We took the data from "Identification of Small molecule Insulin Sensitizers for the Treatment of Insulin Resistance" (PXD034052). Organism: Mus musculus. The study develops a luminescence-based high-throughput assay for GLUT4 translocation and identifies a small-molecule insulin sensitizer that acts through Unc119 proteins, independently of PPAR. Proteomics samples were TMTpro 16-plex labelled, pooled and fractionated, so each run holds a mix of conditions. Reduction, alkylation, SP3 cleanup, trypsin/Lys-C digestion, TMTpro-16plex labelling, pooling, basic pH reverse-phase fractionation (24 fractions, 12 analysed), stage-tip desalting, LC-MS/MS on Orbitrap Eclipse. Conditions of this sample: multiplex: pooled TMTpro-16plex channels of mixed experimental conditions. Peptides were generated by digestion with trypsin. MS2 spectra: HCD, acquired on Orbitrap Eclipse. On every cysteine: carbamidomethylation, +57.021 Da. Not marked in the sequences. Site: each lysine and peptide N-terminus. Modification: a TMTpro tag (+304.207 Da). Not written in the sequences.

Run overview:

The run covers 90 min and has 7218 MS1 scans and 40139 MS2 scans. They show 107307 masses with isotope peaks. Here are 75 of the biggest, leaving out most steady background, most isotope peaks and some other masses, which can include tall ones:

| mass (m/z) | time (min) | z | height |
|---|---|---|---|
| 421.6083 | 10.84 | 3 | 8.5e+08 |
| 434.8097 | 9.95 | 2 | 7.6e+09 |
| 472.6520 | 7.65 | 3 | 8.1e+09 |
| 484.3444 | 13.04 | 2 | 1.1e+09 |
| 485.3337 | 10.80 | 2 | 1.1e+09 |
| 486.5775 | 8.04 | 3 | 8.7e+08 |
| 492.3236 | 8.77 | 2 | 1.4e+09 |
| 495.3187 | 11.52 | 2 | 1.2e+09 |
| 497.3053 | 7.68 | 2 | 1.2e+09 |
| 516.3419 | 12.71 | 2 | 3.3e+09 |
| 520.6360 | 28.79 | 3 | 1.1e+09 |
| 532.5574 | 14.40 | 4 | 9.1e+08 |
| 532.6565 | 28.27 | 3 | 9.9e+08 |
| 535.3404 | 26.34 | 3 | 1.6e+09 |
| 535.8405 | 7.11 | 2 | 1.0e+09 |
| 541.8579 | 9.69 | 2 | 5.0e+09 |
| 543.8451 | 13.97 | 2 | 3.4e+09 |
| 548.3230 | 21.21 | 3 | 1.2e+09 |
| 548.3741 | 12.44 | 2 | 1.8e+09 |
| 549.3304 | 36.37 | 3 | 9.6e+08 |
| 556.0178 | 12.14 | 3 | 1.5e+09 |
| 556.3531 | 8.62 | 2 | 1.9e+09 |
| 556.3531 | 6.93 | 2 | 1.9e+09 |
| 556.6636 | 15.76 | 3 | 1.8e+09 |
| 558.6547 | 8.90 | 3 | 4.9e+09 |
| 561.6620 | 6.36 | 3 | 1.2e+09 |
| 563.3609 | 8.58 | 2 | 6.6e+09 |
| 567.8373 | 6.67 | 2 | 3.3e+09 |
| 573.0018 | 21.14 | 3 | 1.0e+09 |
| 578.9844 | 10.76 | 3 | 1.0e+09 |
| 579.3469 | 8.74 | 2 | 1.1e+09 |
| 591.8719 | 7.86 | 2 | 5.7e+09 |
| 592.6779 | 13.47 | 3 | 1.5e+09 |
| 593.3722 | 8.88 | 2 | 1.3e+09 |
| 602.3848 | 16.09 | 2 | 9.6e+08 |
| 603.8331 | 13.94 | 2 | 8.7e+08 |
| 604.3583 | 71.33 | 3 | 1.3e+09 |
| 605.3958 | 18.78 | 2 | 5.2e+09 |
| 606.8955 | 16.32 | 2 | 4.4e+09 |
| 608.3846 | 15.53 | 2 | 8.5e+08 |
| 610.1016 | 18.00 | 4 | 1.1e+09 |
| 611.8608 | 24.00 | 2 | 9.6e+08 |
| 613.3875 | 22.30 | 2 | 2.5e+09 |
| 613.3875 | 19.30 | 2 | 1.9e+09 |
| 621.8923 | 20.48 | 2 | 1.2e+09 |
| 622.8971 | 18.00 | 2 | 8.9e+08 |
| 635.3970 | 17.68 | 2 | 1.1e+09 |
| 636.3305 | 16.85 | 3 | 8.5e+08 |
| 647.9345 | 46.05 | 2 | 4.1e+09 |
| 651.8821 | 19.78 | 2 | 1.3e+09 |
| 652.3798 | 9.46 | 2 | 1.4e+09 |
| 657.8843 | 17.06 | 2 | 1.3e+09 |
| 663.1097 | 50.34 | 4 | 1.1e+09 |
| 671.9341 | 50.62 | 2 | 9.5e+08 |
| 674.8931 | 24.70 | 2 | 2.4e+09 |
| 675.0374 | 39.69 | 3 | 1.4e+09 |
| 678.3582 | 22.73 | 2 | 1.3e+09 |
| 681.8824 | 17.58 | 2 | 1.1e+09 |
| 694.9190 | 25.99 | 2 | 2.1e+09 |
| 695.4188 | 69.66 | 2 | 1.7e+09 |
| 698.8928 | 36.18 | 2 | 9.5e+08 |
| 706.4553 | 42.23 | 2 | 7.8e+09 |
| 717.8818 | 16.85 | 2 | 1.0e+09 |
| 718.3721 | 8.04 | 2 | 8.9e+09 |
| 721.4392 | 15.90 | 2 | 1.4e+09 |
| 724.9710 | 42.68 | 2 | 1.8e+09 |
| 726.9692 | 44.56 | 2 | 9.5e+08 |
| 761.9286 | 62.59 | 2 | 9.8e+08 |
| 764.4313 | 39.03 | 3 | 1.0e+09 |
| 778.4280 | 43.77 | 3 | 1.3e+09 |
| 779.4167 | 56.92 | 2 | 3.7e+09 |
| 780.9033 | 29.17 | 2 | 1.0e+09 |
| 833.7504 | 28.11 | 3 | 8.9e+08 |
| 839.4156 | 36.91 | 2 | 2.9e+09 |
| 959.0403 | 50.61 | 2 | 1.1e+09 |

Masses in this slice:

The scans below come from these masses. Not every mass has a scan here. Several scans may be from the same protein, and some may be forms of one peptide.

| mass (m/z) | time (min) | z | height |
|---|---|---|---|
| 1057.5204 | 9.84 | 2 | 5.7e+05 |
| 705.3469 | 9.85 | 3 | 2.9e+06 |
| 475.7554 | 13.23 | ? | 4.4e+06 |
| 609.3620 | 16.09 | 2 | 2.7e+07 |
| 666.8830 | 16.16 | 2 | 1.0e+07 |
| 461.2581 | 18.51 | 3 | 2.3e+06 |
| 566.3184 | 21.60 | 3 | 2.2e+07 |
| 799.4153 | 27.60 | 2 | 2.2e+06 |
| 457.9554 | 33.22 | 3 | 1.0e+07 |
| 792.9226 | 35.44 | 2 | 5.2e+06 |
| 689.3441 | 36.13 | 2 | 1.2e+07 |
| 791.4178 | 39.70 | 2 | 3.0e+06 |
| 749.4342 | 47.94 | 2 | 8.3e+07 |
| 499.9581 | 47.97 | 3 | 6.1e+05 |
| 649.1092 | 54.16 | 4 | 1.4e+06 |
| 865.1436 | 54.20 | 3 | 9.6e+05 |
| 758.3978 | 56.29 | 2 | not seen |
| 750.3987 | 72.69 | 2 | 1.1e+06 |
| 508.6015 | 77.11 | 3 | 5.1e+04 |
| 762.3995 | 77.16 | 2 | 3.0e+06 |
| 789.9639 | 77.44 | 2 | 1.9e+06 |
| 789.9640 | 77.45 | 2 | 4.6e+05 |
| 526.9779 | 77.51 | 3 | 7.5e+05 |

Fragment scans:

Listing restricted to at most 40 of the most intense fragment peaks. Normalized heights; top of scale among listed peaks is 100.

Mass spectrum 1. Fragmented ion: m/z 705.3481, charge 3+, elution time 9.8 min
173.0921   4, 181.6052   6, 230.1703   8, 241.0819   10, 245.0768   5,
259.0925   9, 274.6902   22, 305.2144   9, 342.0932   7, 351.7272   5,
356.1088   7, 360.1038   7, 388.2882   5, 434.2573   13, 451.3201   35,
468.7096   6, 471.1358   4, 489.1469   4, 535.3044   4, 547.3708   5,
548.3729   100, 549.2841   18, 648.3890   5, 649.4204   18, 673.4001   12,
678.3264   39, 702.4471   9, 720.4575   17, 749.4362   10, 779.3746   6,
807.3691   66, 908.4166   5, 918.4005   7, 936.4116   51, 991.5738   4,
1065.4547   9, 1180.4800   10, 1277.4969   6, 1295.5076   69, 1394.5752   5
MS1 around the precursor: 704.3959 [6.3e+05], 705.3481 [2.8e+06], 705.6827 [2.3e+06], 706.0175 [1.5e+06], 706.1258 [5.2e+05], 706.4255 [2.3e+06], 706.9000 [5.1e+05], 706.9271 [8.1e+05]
Top hit: EDEEEEDDVATPK (confidence 0.99)
Fragment assignments:
- int AT, 173.0921
- int EE-H2O, 241.0819
- int DE, 245.0768
- int EE, 259.0925
- y2++, 274.6902
- tag ion, 305.2144
- int EDD-H2O, 342.0932
- y4-H2O++, 351.7272
- int EDD, 360.1038
- b1, 434.2573
- y1, 451.3201
- int EEDD, 489.1469
- y2, 548.3729
- b2, 549.2841
- y3, 649.4204
- b3, 678.3264
- y4-H2O, 702.4471
- y4, 720.4575
- a4, 779.3746
- b4, 807.3691
- a5, 908.4166
- b5-H2O, 918.4005
- b5, 936.4116
- b6, 1065.4547
- b7, 1180.4800
- b8-H2O, 1277.4969
- b8, 1295.5076
- b9, 1394.5752

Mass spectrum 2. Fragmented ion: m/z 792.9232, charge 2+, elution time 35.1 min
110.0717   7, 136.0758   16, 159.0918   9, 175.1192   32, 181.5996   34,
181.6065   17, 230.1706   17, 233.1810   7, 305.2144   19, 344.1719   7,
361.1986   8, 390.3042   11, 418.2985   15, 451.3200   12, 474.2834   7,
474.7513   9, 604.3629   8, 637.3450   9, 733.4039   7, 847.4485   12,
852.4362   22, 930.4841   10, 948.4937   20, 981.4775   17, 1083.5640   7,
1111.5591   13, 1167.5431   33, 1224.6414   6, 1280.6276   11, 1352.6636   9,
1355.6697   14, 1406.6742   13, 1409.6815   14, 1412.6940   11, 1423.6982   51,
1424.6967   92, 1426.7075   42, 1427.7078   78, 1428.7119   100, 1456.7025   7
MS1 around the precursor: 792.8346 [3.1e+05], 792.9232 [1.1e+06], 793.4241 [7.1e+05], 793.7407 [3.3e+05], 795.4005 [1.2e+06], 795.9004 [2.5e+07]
Top hit: LGEENTYLWR (confidence 0.99)
Fragment assignments:
- imm(Y), 136.0758
- imm(W), 159.0918
- y1, 175.1192
- tag ion, 305.2144
- y2-NH3, 344.1719
- y2, 361.1986
- a1, 390.3042
- b1, 418.2985
- y3, 474.2834
- b3, 604.3629
- y4, 637.3450
- b4, 733.4039
- b5, 847.4485
- y6, 852.4362
- b6-H2O, 930.4841
- b6, 948.4937
- y7, 981.4775
- a7, 1083.5640
- b7, 1111.5591
- y9, 1167.5431
- b8, 1224.6414

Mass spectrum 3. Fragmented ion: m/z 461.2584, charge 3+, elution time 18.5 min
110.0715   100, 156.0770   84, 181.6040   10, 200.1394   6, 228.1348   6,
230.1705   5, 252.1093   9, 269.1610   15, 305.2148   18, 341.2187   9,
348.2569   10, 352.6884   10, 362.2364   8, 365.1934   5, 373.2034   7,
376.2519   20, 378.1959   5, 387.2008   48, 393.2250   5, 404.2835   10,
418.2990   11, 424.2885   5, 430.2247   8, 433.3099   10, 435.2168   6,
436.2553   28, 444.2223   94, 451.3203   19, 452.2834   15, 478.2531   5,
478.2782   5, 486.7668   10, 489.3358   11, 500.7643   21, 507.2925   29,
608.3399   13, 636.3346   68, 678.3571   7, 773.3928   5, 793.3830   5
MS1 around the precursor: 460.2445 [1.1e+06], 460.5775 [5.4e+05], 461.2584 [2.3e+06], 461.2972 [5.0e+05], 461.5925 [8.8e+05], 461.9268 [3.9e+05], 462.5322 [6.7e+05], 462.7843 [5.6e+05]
Top hit: MAEHNLLLH (confidence 0.99)
Fragment assignments:
- imm(H), 110.0715
- y1, 156.0770
- int NL-CO, 200.1394
- int NL, 228.1348
- int HN, 252.1093
- y2, 269.1610
- tag ion, 305.2148
- int NLL, 341.2187
- int HNL, 365.1934
- b4-H2O++, 378.1959
- b4++, 387.2008
- b5-H2O++, 435.2168
- b1, 436.2553
- b5++, 444.2223
- int HNLL, 478.2782
- b6++, 500.7643
- b2, 507.2925
- a3, 608.3399
- b3, 636.3346
- b4, 773.3928

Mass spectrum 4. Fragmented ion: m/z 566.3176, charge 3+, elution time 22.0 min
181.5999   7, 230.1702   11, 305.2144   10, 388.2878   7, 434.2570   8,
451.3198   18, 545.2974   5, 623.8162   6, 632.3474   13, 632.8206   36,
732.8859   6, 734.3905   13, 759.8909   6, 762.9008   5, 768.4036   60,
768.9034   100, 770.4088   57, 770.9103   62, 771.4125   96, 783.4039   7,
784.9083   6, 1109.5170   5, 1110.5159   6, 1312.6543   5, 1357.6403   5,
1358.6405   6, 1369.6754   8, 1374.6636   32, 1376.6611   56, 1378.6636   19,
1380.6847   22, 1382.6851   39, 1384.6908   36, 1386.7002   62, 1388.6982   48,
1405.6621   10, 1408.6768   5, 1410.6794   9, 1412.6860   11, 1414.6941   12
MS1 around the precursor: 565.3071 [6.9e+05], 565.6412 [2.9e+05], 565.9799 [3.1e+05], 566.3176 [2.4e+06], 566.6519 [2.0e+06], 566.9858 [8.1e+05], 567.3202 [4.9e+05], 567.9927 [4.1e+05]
Top hit: no confident match

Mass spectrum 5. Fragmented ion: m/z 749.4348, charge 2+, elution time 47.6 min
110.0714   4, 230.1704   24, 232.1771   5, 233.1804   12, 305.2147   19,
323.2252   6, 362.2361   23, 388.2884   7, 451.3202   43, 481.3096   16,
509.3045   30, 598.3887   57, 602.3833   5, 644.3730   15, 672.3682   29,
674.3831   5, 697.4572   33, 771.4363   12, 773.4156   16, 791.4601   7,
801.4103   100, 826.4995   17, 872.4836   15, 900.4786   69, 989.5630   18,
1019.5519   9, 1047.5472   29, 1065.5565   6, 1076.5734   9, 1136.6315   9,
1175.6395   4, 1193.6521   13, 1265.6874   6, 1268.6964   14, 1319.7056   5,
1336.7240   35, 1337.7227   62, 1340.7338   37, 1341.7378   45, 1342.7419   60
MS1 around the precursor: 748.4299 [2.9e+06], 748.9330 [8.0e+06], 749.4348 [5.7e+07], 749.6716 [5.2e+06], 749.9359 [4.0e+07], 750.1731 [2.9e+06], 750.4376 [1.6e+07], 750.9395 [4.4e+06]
Top hit: GFYEVFK (confidence 0.99)
Fragment assignments:
- tag ion, 305.2147
- b1, 362.2361
- y1, 451.3202
- a2, 481.3096
- b2, 509.3045
- y2, 598.3887
- a3, 644.3730
- b3, 672.3682
- y3, 697.4572
- a4, 773.4156
- b4, 801.4103
- y4, 826.4995
- a5, 872.4836
- b5, 900.4786
- y5, 989.5630
- a6, 1019.5519
- b6, 1047.5472
- y6, 1136.6315

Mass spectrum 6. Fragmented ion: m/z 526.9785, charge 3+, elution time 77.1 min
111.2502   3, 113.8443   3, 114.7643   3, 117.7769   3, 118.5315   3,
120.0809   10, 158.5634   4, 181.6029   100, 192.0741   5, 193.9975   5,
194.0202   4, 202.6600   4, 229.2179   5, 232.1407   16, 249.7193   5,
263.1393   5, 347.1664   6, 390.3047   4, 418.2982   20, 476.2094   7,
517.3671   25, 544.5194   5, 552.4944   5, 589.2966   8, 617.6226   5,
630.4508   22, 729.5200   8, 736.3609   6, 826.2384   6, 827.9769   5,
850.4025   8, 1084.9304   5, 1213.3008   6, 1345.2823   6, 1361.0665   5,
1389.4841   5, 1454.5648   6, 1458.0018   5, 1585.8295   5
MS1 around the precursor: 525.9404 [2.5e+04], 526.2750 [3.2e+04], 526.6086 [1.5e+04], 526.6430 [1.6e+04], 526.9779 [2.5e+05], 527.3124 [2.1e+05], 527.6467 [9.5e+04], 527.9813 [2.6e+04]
Top hit: IVLVNFLEDGR (confidence 0.99)
Fragment assignments:
- imm(F), 120.0809
- y2, 232.1407
- y3, 347.1664
- a1, 390.3047
- b1, 418.2982
- y4, 476.2094
- b2, 517.3671
- y5, 589.2966
- b3, 630.4508
- b4, 729.5200
- y6, 736.3609
- y7, 850.4025

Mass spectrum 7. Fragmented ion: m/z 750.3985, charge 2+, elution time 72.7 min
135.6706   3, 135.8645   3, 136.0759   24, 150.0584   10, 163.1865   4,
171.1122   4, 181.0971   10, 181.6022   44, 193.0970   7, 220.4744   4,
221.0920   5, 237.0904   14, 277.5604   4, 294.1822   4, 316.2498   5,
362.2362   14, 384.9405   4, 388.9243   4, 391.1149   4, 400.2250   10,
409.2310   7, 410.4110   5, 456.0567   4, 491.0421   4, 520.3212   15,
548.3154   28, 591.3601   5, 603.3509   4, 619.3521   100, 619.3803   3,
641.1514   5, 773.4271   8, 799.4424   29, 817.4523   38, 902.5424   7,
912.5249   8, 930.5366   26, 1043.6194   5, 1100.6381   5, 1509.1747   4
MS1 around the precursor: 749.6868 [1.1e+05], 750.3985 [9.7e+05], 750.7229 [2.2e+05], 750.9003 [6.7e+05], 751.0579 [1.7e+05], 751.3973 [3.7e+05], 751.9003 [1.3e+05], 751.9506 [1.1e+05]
Top hit: GWAPTLIGYSM (confidence 0.99)
Fragment assignments:
- imm(Y), 136.0759
- y1, 150.0584
- int IG, 171.1122
- int GY-CO, 193.0970
- int GY, 221.0920
- y2, 237.0904
- b1, 362.2362
- a2, 520.3212
- b2, 548.3154
- a3, 591.3601
- b3, 619.3521
- b5-H2O, 799.4424
- b5, 817.4523
- a6, 902.5424
- b6-H2O, 912.5249
- b6, 930.5366
- b7, 1043.6194
- b8, 1100.6381

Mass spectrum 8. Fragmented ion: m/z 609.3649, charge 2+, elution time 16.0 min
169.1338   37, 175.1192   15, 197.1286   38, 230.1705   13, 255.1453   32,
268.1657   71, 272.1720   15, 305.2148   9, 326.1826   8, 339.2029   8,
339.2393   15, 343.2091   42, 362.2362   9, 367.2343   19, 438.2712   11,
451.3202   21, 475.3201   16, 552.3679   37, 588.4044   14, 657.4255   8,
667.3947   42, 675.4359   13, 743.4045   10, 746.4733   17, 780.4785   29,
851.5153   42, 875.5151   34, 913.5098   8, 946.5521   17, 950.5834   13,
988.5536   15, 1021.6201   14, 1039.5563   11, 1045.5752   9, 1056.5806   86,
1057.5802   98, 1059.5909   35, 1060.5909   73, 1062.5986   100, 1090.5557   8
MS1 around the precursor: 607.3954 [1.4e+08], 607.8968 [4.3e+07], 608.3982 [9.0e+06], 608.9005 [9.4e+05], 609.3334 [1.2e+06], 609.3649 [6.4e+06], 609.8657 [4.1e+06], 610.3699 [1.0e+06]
Top hit: GILSAEAPR (confidence 0.99)
Fragment assignments:
- y1, 175.1192
- y2-NH3, 255.1453
- y2, 272.1720
- tag ion, 305.2148
- y3-NH3, 326.1826
- y3, 343.2091
- b1, 362.2362
- b2, 475.3201
- b3, 588.4044
- b4-H2O, 657.4255
- b4, 675.4359
- y7, 743.4045
- b5, 746.4733
- b6, 875.5151
- b7, 946.5521

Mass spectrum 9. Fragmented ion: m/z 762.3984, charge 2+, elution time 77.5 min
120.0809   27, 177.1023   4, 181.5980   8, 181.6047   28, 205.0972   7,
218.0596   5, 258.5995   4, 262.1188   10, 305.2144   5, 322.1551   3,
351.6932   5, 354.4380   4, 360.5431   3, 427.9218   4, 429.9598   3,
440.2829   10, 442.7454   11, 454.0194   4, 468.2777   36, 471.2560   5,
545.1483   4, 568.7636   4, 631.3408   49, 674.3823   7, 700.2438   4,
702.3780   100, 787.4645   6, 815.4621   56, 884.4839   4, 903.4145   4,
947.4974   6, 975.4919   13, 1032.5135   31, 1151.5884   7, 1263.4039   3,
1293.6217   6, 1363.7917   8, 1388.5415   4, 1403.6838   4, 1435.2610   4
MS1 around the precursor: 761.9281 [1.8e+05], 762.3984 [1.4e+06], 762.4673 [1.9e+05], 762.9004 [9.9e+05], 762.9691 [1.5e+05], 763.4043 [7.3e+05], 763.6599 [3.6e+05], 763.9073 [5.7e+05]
Top hit: YYALCGFGGVL (confidence 0.99)
Fragment assignments:
- imm(F), 120.0809
- int GF-CO, 177.1023
- int GF, 205.0972
- int CG, 218.0596
- int GFG, 262.1188
- tag ion, 305.2144
- a1, 440.2829
- b1, 468.2777
- b2, 631.3408
- a3, 674.3823
- b3, 702.3780
- a4, 787.4645
- b4, 815.4621
- a5, 947.4974
- b5, 975.4919
- b6, 1032.5135
- b9, 1293.6217

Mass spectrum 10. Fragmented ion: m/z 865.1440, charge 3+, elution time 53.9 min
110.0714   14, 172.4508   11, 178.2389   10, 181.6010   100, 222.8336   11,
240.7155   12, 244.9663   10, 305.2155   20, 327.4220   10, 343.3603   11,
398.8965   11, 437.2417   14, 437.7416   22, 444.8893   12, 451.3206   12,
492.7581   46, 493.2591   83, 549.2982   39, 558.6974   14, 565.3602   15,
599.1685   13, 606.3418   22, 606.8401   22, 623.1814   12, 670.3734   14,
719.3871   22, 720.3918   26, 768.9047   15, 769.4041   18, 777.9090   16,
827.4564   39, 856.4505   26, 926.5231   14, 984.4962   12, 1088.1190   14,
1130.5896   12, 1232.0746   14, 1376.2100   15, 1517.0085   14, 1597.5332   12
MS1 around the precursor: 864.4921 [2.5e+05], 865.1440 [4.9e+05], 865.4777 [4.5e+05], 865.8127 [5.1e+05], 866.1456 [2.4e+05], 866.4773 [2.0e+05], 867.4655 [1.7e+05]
Top hit: LEGDHQLLQESLVFDNK (confidence 0.99)
Fragment assignments:
- imm(H), 110.0714
- tag ion, 305.2155
- y1, 451.3206
- b6++, 492.7581
- b7++, 549.2982
- y2, 565.3602
- b4, 719.3871
- b11-H2O++, 768.9047
- b11-NH3++, 769.4041
- b11++, 777.9090
- y4, 827.4564
- b5, 856.4505
- y5, 926.5231
- b6, 984.4962

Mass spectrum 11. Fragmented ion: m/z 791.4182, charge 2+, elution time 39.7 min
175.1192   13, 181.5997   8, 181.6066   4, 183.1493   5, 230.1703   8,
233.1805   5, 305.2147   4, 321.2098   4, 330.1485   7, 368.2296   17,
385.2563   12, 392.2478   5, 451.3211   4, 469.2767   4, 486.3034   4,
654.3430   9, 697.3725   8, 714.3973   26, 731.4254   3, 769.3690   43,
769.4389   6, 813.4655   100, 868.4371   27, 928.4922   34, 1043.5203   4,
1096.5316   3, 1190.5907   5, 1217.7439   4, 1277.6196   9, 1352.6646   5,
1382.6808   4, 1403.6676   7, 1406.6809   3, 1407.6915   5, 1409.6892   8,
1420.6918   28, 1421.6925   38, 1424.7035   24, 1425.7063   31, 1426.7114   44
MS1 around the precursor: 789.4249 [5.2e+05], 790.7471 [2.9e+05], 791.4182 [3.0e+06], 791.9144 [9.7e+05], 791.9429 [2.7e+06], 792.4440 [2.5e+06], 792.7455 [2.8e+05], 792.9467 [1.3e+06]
Top hit: SFDDVPMTPLR (confidence 0.99)
Fragment assignments:
- y1, 175.1192
- tag ion, 305.2147
- int PMT, 330.1485
- y3-NH3, 368.2296
- y3, 385.2563
- b1, 392.2478
- y4-NH3, 469.2767
- y4, 486.3034
- b3, 654.3430
- y6-NH3, 697.3725
- y6, 714.3973
- b4, 769.3690
- y7, 813.4655
- b5, 868.4371
- y8, 928.4922
- y9, 1043.5203
- b7, 1096.5316
- y10, 1190.5907

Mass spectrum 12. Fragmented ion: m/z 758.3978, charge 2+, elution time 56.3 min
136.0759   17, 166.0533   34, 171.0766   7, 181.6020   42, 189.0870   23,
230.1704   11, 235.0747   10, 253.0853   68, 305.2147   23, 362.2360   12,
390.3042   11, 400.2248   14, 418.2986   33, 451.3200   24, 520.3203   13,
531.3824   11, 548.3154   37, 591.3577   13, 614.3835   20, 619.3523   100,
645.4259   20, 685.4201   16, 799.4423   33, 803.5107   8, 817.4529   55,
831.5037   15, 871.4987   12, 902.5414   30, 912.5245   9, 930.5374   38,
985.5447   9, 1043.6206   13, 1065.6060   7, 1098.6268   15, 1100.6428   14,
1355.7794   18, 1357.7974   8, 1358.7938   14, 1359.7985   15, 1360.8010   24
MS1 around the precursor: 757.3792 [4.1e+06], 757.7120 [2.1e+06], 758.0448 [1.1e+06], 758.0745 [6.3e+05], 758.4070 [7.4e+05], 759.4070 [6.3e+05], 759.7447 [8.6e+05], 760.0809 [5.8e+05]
Against scan 7, this peptide measures about 16.00 Da heavier. Recurring here: scan 7's b1, b2, b3, b5, b6, b7 and b8. Shifted by that mass: that scan's y1 to 166.0533, y2 to 253.0853.
Top hit: GWAPTLIGYSM[+15.9949] (confidence 0.99)
Fragment assignments:
- imm(Y), 136.0759
- y1, 166.0533
- y2-CH4SO, 189.0870
- y2-H2O, 235.0747
- y2, 253.0853
- tag ion, 305.2147
- b1, 362.2360
- a2, 520.3203
- b2, 548.3154
- a3, 591.3577
- b3, 619.3523
- b5-H2O, 799.4423
- b5, 817.4529
- a6, 902.5414
- b6-H2O, 912.5245
- b6, 930.5374
- b7, 1043.6206
- b8, 1100.6428

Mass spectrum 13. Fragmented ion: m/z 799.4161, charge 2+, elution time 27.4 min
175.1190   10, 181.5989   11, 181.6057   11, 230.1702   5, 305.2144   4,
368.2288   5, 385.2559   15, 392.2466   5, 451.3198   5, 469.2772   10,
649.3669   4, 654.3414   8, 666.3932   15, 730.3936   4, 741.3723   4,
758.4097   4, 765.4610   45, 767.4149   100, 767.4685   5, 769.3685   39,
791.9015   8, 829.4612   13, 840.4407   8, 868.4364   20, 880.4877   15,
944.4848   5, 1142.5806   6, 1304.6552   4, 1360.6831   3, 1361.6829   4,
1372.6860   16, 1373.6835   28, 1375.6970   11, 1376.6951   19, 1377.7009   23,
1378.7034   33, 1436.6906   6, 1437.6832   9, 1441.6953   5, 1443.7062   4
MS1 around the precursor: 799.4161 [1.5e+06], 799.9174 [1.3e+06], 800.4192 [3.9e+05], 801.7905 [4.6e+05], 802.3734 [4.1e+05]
Compared with scan 11, the neutral mass is about 16.00 Da heavier. Recurring here: scan 11's b1, b3, b4, b5, y1 and y3. Moved by the same mass: that scan's y6 to 730.3936, y7 to 829.4612, y8 to 944.4848.
Top hit: SFDDVPM[+15.9949]TPLR (confidence 0.90); else SFDDVP[+15.9949]MTPLR (confidence 0.05)
Fragment assignments under the best match:
- y1, 175.1190
- tag ion, 305.2144
- y3-NH3, 368.2288
- y3, 385.2559
- b1, 392.2466
- y4-NH3, 469.2772
- b3, 654.3414
- y6-CH4SO, 666.3932
- y6, 730.3936
- a4, 741.3723
- y7-CH4SO, 765.4610
- parent-CH4SO++, 767.4149
- b4, 769.3685
- y7, 829.4612
- a5, 840.4407
- b5, 868.4364
- y8-CH4SO, 880.4877
- y8, 944.4848
- y10-CH4SO, 1142.5806

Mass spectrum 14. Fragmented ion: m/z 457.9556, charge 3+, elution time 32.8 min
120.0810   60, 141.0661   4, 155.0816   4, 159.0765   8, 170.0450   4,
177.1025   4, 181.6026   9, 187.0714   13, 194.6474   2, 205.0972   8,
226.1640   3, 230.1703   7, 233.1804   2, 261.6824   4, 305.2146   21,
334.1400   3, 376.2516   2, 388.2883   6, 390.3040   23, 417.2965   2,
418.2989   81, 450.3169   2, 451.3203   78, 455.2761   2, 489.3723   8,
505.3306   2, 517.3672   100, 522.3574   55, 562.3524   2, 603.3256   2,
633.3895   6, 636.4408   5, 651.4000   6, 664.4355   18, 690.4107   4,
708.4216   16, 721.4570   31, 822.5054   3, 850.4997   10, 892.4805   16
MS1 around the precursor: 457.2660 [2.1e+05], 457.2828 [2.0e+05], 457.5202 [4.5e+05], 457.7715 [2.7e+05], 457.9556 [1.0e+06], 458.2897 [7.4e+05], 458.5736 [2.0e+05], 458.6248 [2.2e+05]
Top hit: IVFGEAK (confidence 0.99)
Fragment assignments:
- imm(F), 120.0810
- int GE-CO, 159.0765
- int FG-CO, 177.1025
- int GE, 187.0714
- int FG, 205.0972
- y1++, 226.1640
- y2++, 261.6824
- tag ion, 305.2146
- int FGE, 334.1400
- a1, 390.3040
- b1, 418.2989
- y1, 451.3203
- a2, 489.3723
- y2-NH3, 505.3306
- b2, 517.3672
- y2, 522.3574
- y3-H2O, 633.3895
- a3, 636.4408
- y3, 651.4000
- b3, 664.4355
- y4-H2O, 690.4107
- y4, 708.4216
- b4, 721.4570
- a5, 822.5054
- b5, 850.4997

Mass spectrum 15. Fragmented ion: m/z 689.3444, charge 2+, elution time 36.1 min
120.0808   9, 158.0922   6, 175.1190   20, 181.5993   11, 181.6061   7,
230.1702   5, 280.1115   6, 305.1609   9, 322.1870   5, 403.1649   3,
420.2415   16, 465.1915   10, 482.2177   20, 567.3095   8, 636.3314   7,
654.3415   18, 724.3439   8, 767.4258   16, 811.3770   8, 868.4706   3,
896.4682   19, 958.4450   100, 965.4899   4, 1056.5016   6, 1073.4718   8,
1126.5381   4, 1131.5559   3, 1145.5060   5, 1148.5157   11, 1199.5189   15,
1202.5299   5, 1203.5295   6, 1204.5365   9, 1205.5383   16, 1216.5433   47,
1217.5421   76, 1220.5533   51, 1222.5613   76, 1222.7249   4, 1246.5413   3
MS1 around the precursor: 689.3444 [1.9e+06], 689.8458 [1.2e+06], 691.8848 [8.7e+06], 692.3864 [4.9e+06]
Top hit: DFSLECFR (confidence 0.99)
Fragment assignments:
- imm(F), 120.0808
- y1-NH3, 158.0922
- y1, 175.1190
- y2-NH3, 305.1609
- y2, 322.1870
- int LEC, 403.1649
- b1, 420.2415
- y3-NH3, 465.1915
- y3, 482.2177
- b2, 567.3095
- b3-H2O, 636.3314
- b3, 654.3415
- y5, 724.3439
- b4, 767.4258
- y6, 811.3770
- a5, 868.4706
- b5, 896.4682
- y7, 958.4450
- b6, 1056.5016

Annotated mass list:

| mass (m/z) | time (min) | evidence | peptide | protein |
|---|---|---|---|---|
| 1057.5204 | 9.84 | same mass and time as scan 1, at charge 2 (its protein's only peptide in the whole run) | EDEEEEDDVATPK | Dync1i2 (rests on one peptide) |
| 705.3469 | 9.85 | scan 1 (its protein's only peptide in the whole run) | EDEEEEDDVATPK | Dync1i2 (rests on one peptide) |
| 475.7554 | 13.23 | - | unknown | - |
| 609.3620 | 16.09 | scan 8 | GILSAEAPR | Prpsap1 |
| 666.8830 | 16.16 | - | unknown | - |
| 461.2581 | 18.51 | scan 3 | MAEHNLLLH | Lactb2 |
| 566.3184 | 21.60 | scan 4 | unknown | - |
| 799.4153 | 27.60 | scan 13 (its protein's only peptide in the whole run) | SFDDVPM[+15.9949]TPLR (site uncertain) | Bccip (rests on one peptide) |
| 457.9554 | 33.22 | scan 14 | IVFGEAK | Naca |
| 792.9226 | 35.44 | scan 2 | LGEENTYLWR | Slc25a3 |
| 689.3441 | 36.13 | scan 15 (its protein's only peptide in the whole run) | DFSLECFR | Dsn1 (rests on one peptide) |
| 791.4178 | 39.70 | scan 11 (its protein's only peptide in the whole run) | SFDDVPMTPLR | Bccip (rests on one peptide) |
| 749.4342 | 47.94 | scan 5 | GFYEVFK | Slc25a3 |
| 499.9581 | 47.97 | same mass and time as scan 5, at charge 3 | GFYEVFK | Slc25a3 |
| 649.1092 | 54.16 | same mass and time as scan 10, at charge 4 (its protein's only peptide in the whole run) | LEGDHQLLQESLVFDNK | Actn3 (rests on one peptide) |
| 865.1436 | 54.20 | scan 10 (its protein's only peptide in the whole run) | LEGDHQLLQESLVFDNK | Actn3 (rests on one peptide) |
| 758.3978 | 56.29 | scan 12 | GWAPTLIGYSM[+15.9949] | Slc25a3 |
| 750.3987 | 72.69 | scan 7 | GWAPTLIGYSM | Slc25a3 |
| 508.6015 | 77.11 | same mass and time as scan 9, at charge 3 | YYALCGFGGVL | Slc25a3 |
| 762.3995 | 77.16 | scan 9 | YYALCGFGGVL | Slc25a3 |
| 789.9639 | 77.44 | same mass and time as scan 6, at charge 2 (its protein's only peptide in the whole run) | IVLVNFLEDGR | Gemin6 (rests on one peptide) |
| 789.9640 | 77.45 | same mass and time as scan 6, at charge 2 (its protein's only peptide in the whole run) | IVLVNFLEDGR | Gemin6 (rests on one peptide) |
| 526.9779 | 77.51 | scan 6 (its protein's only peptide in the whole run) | IVLVNFLEDGR | Gemin6 (rests on one peptide) |

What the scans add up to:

- Scans 2, 5, 7, 9 and 12: 4 peptides of Solute carrier family 25 member 3 (Slc25a3, Q8VEM8). These scans cover residues 59-69, 117-127, 134-140 and 147-156 of its 357 residues.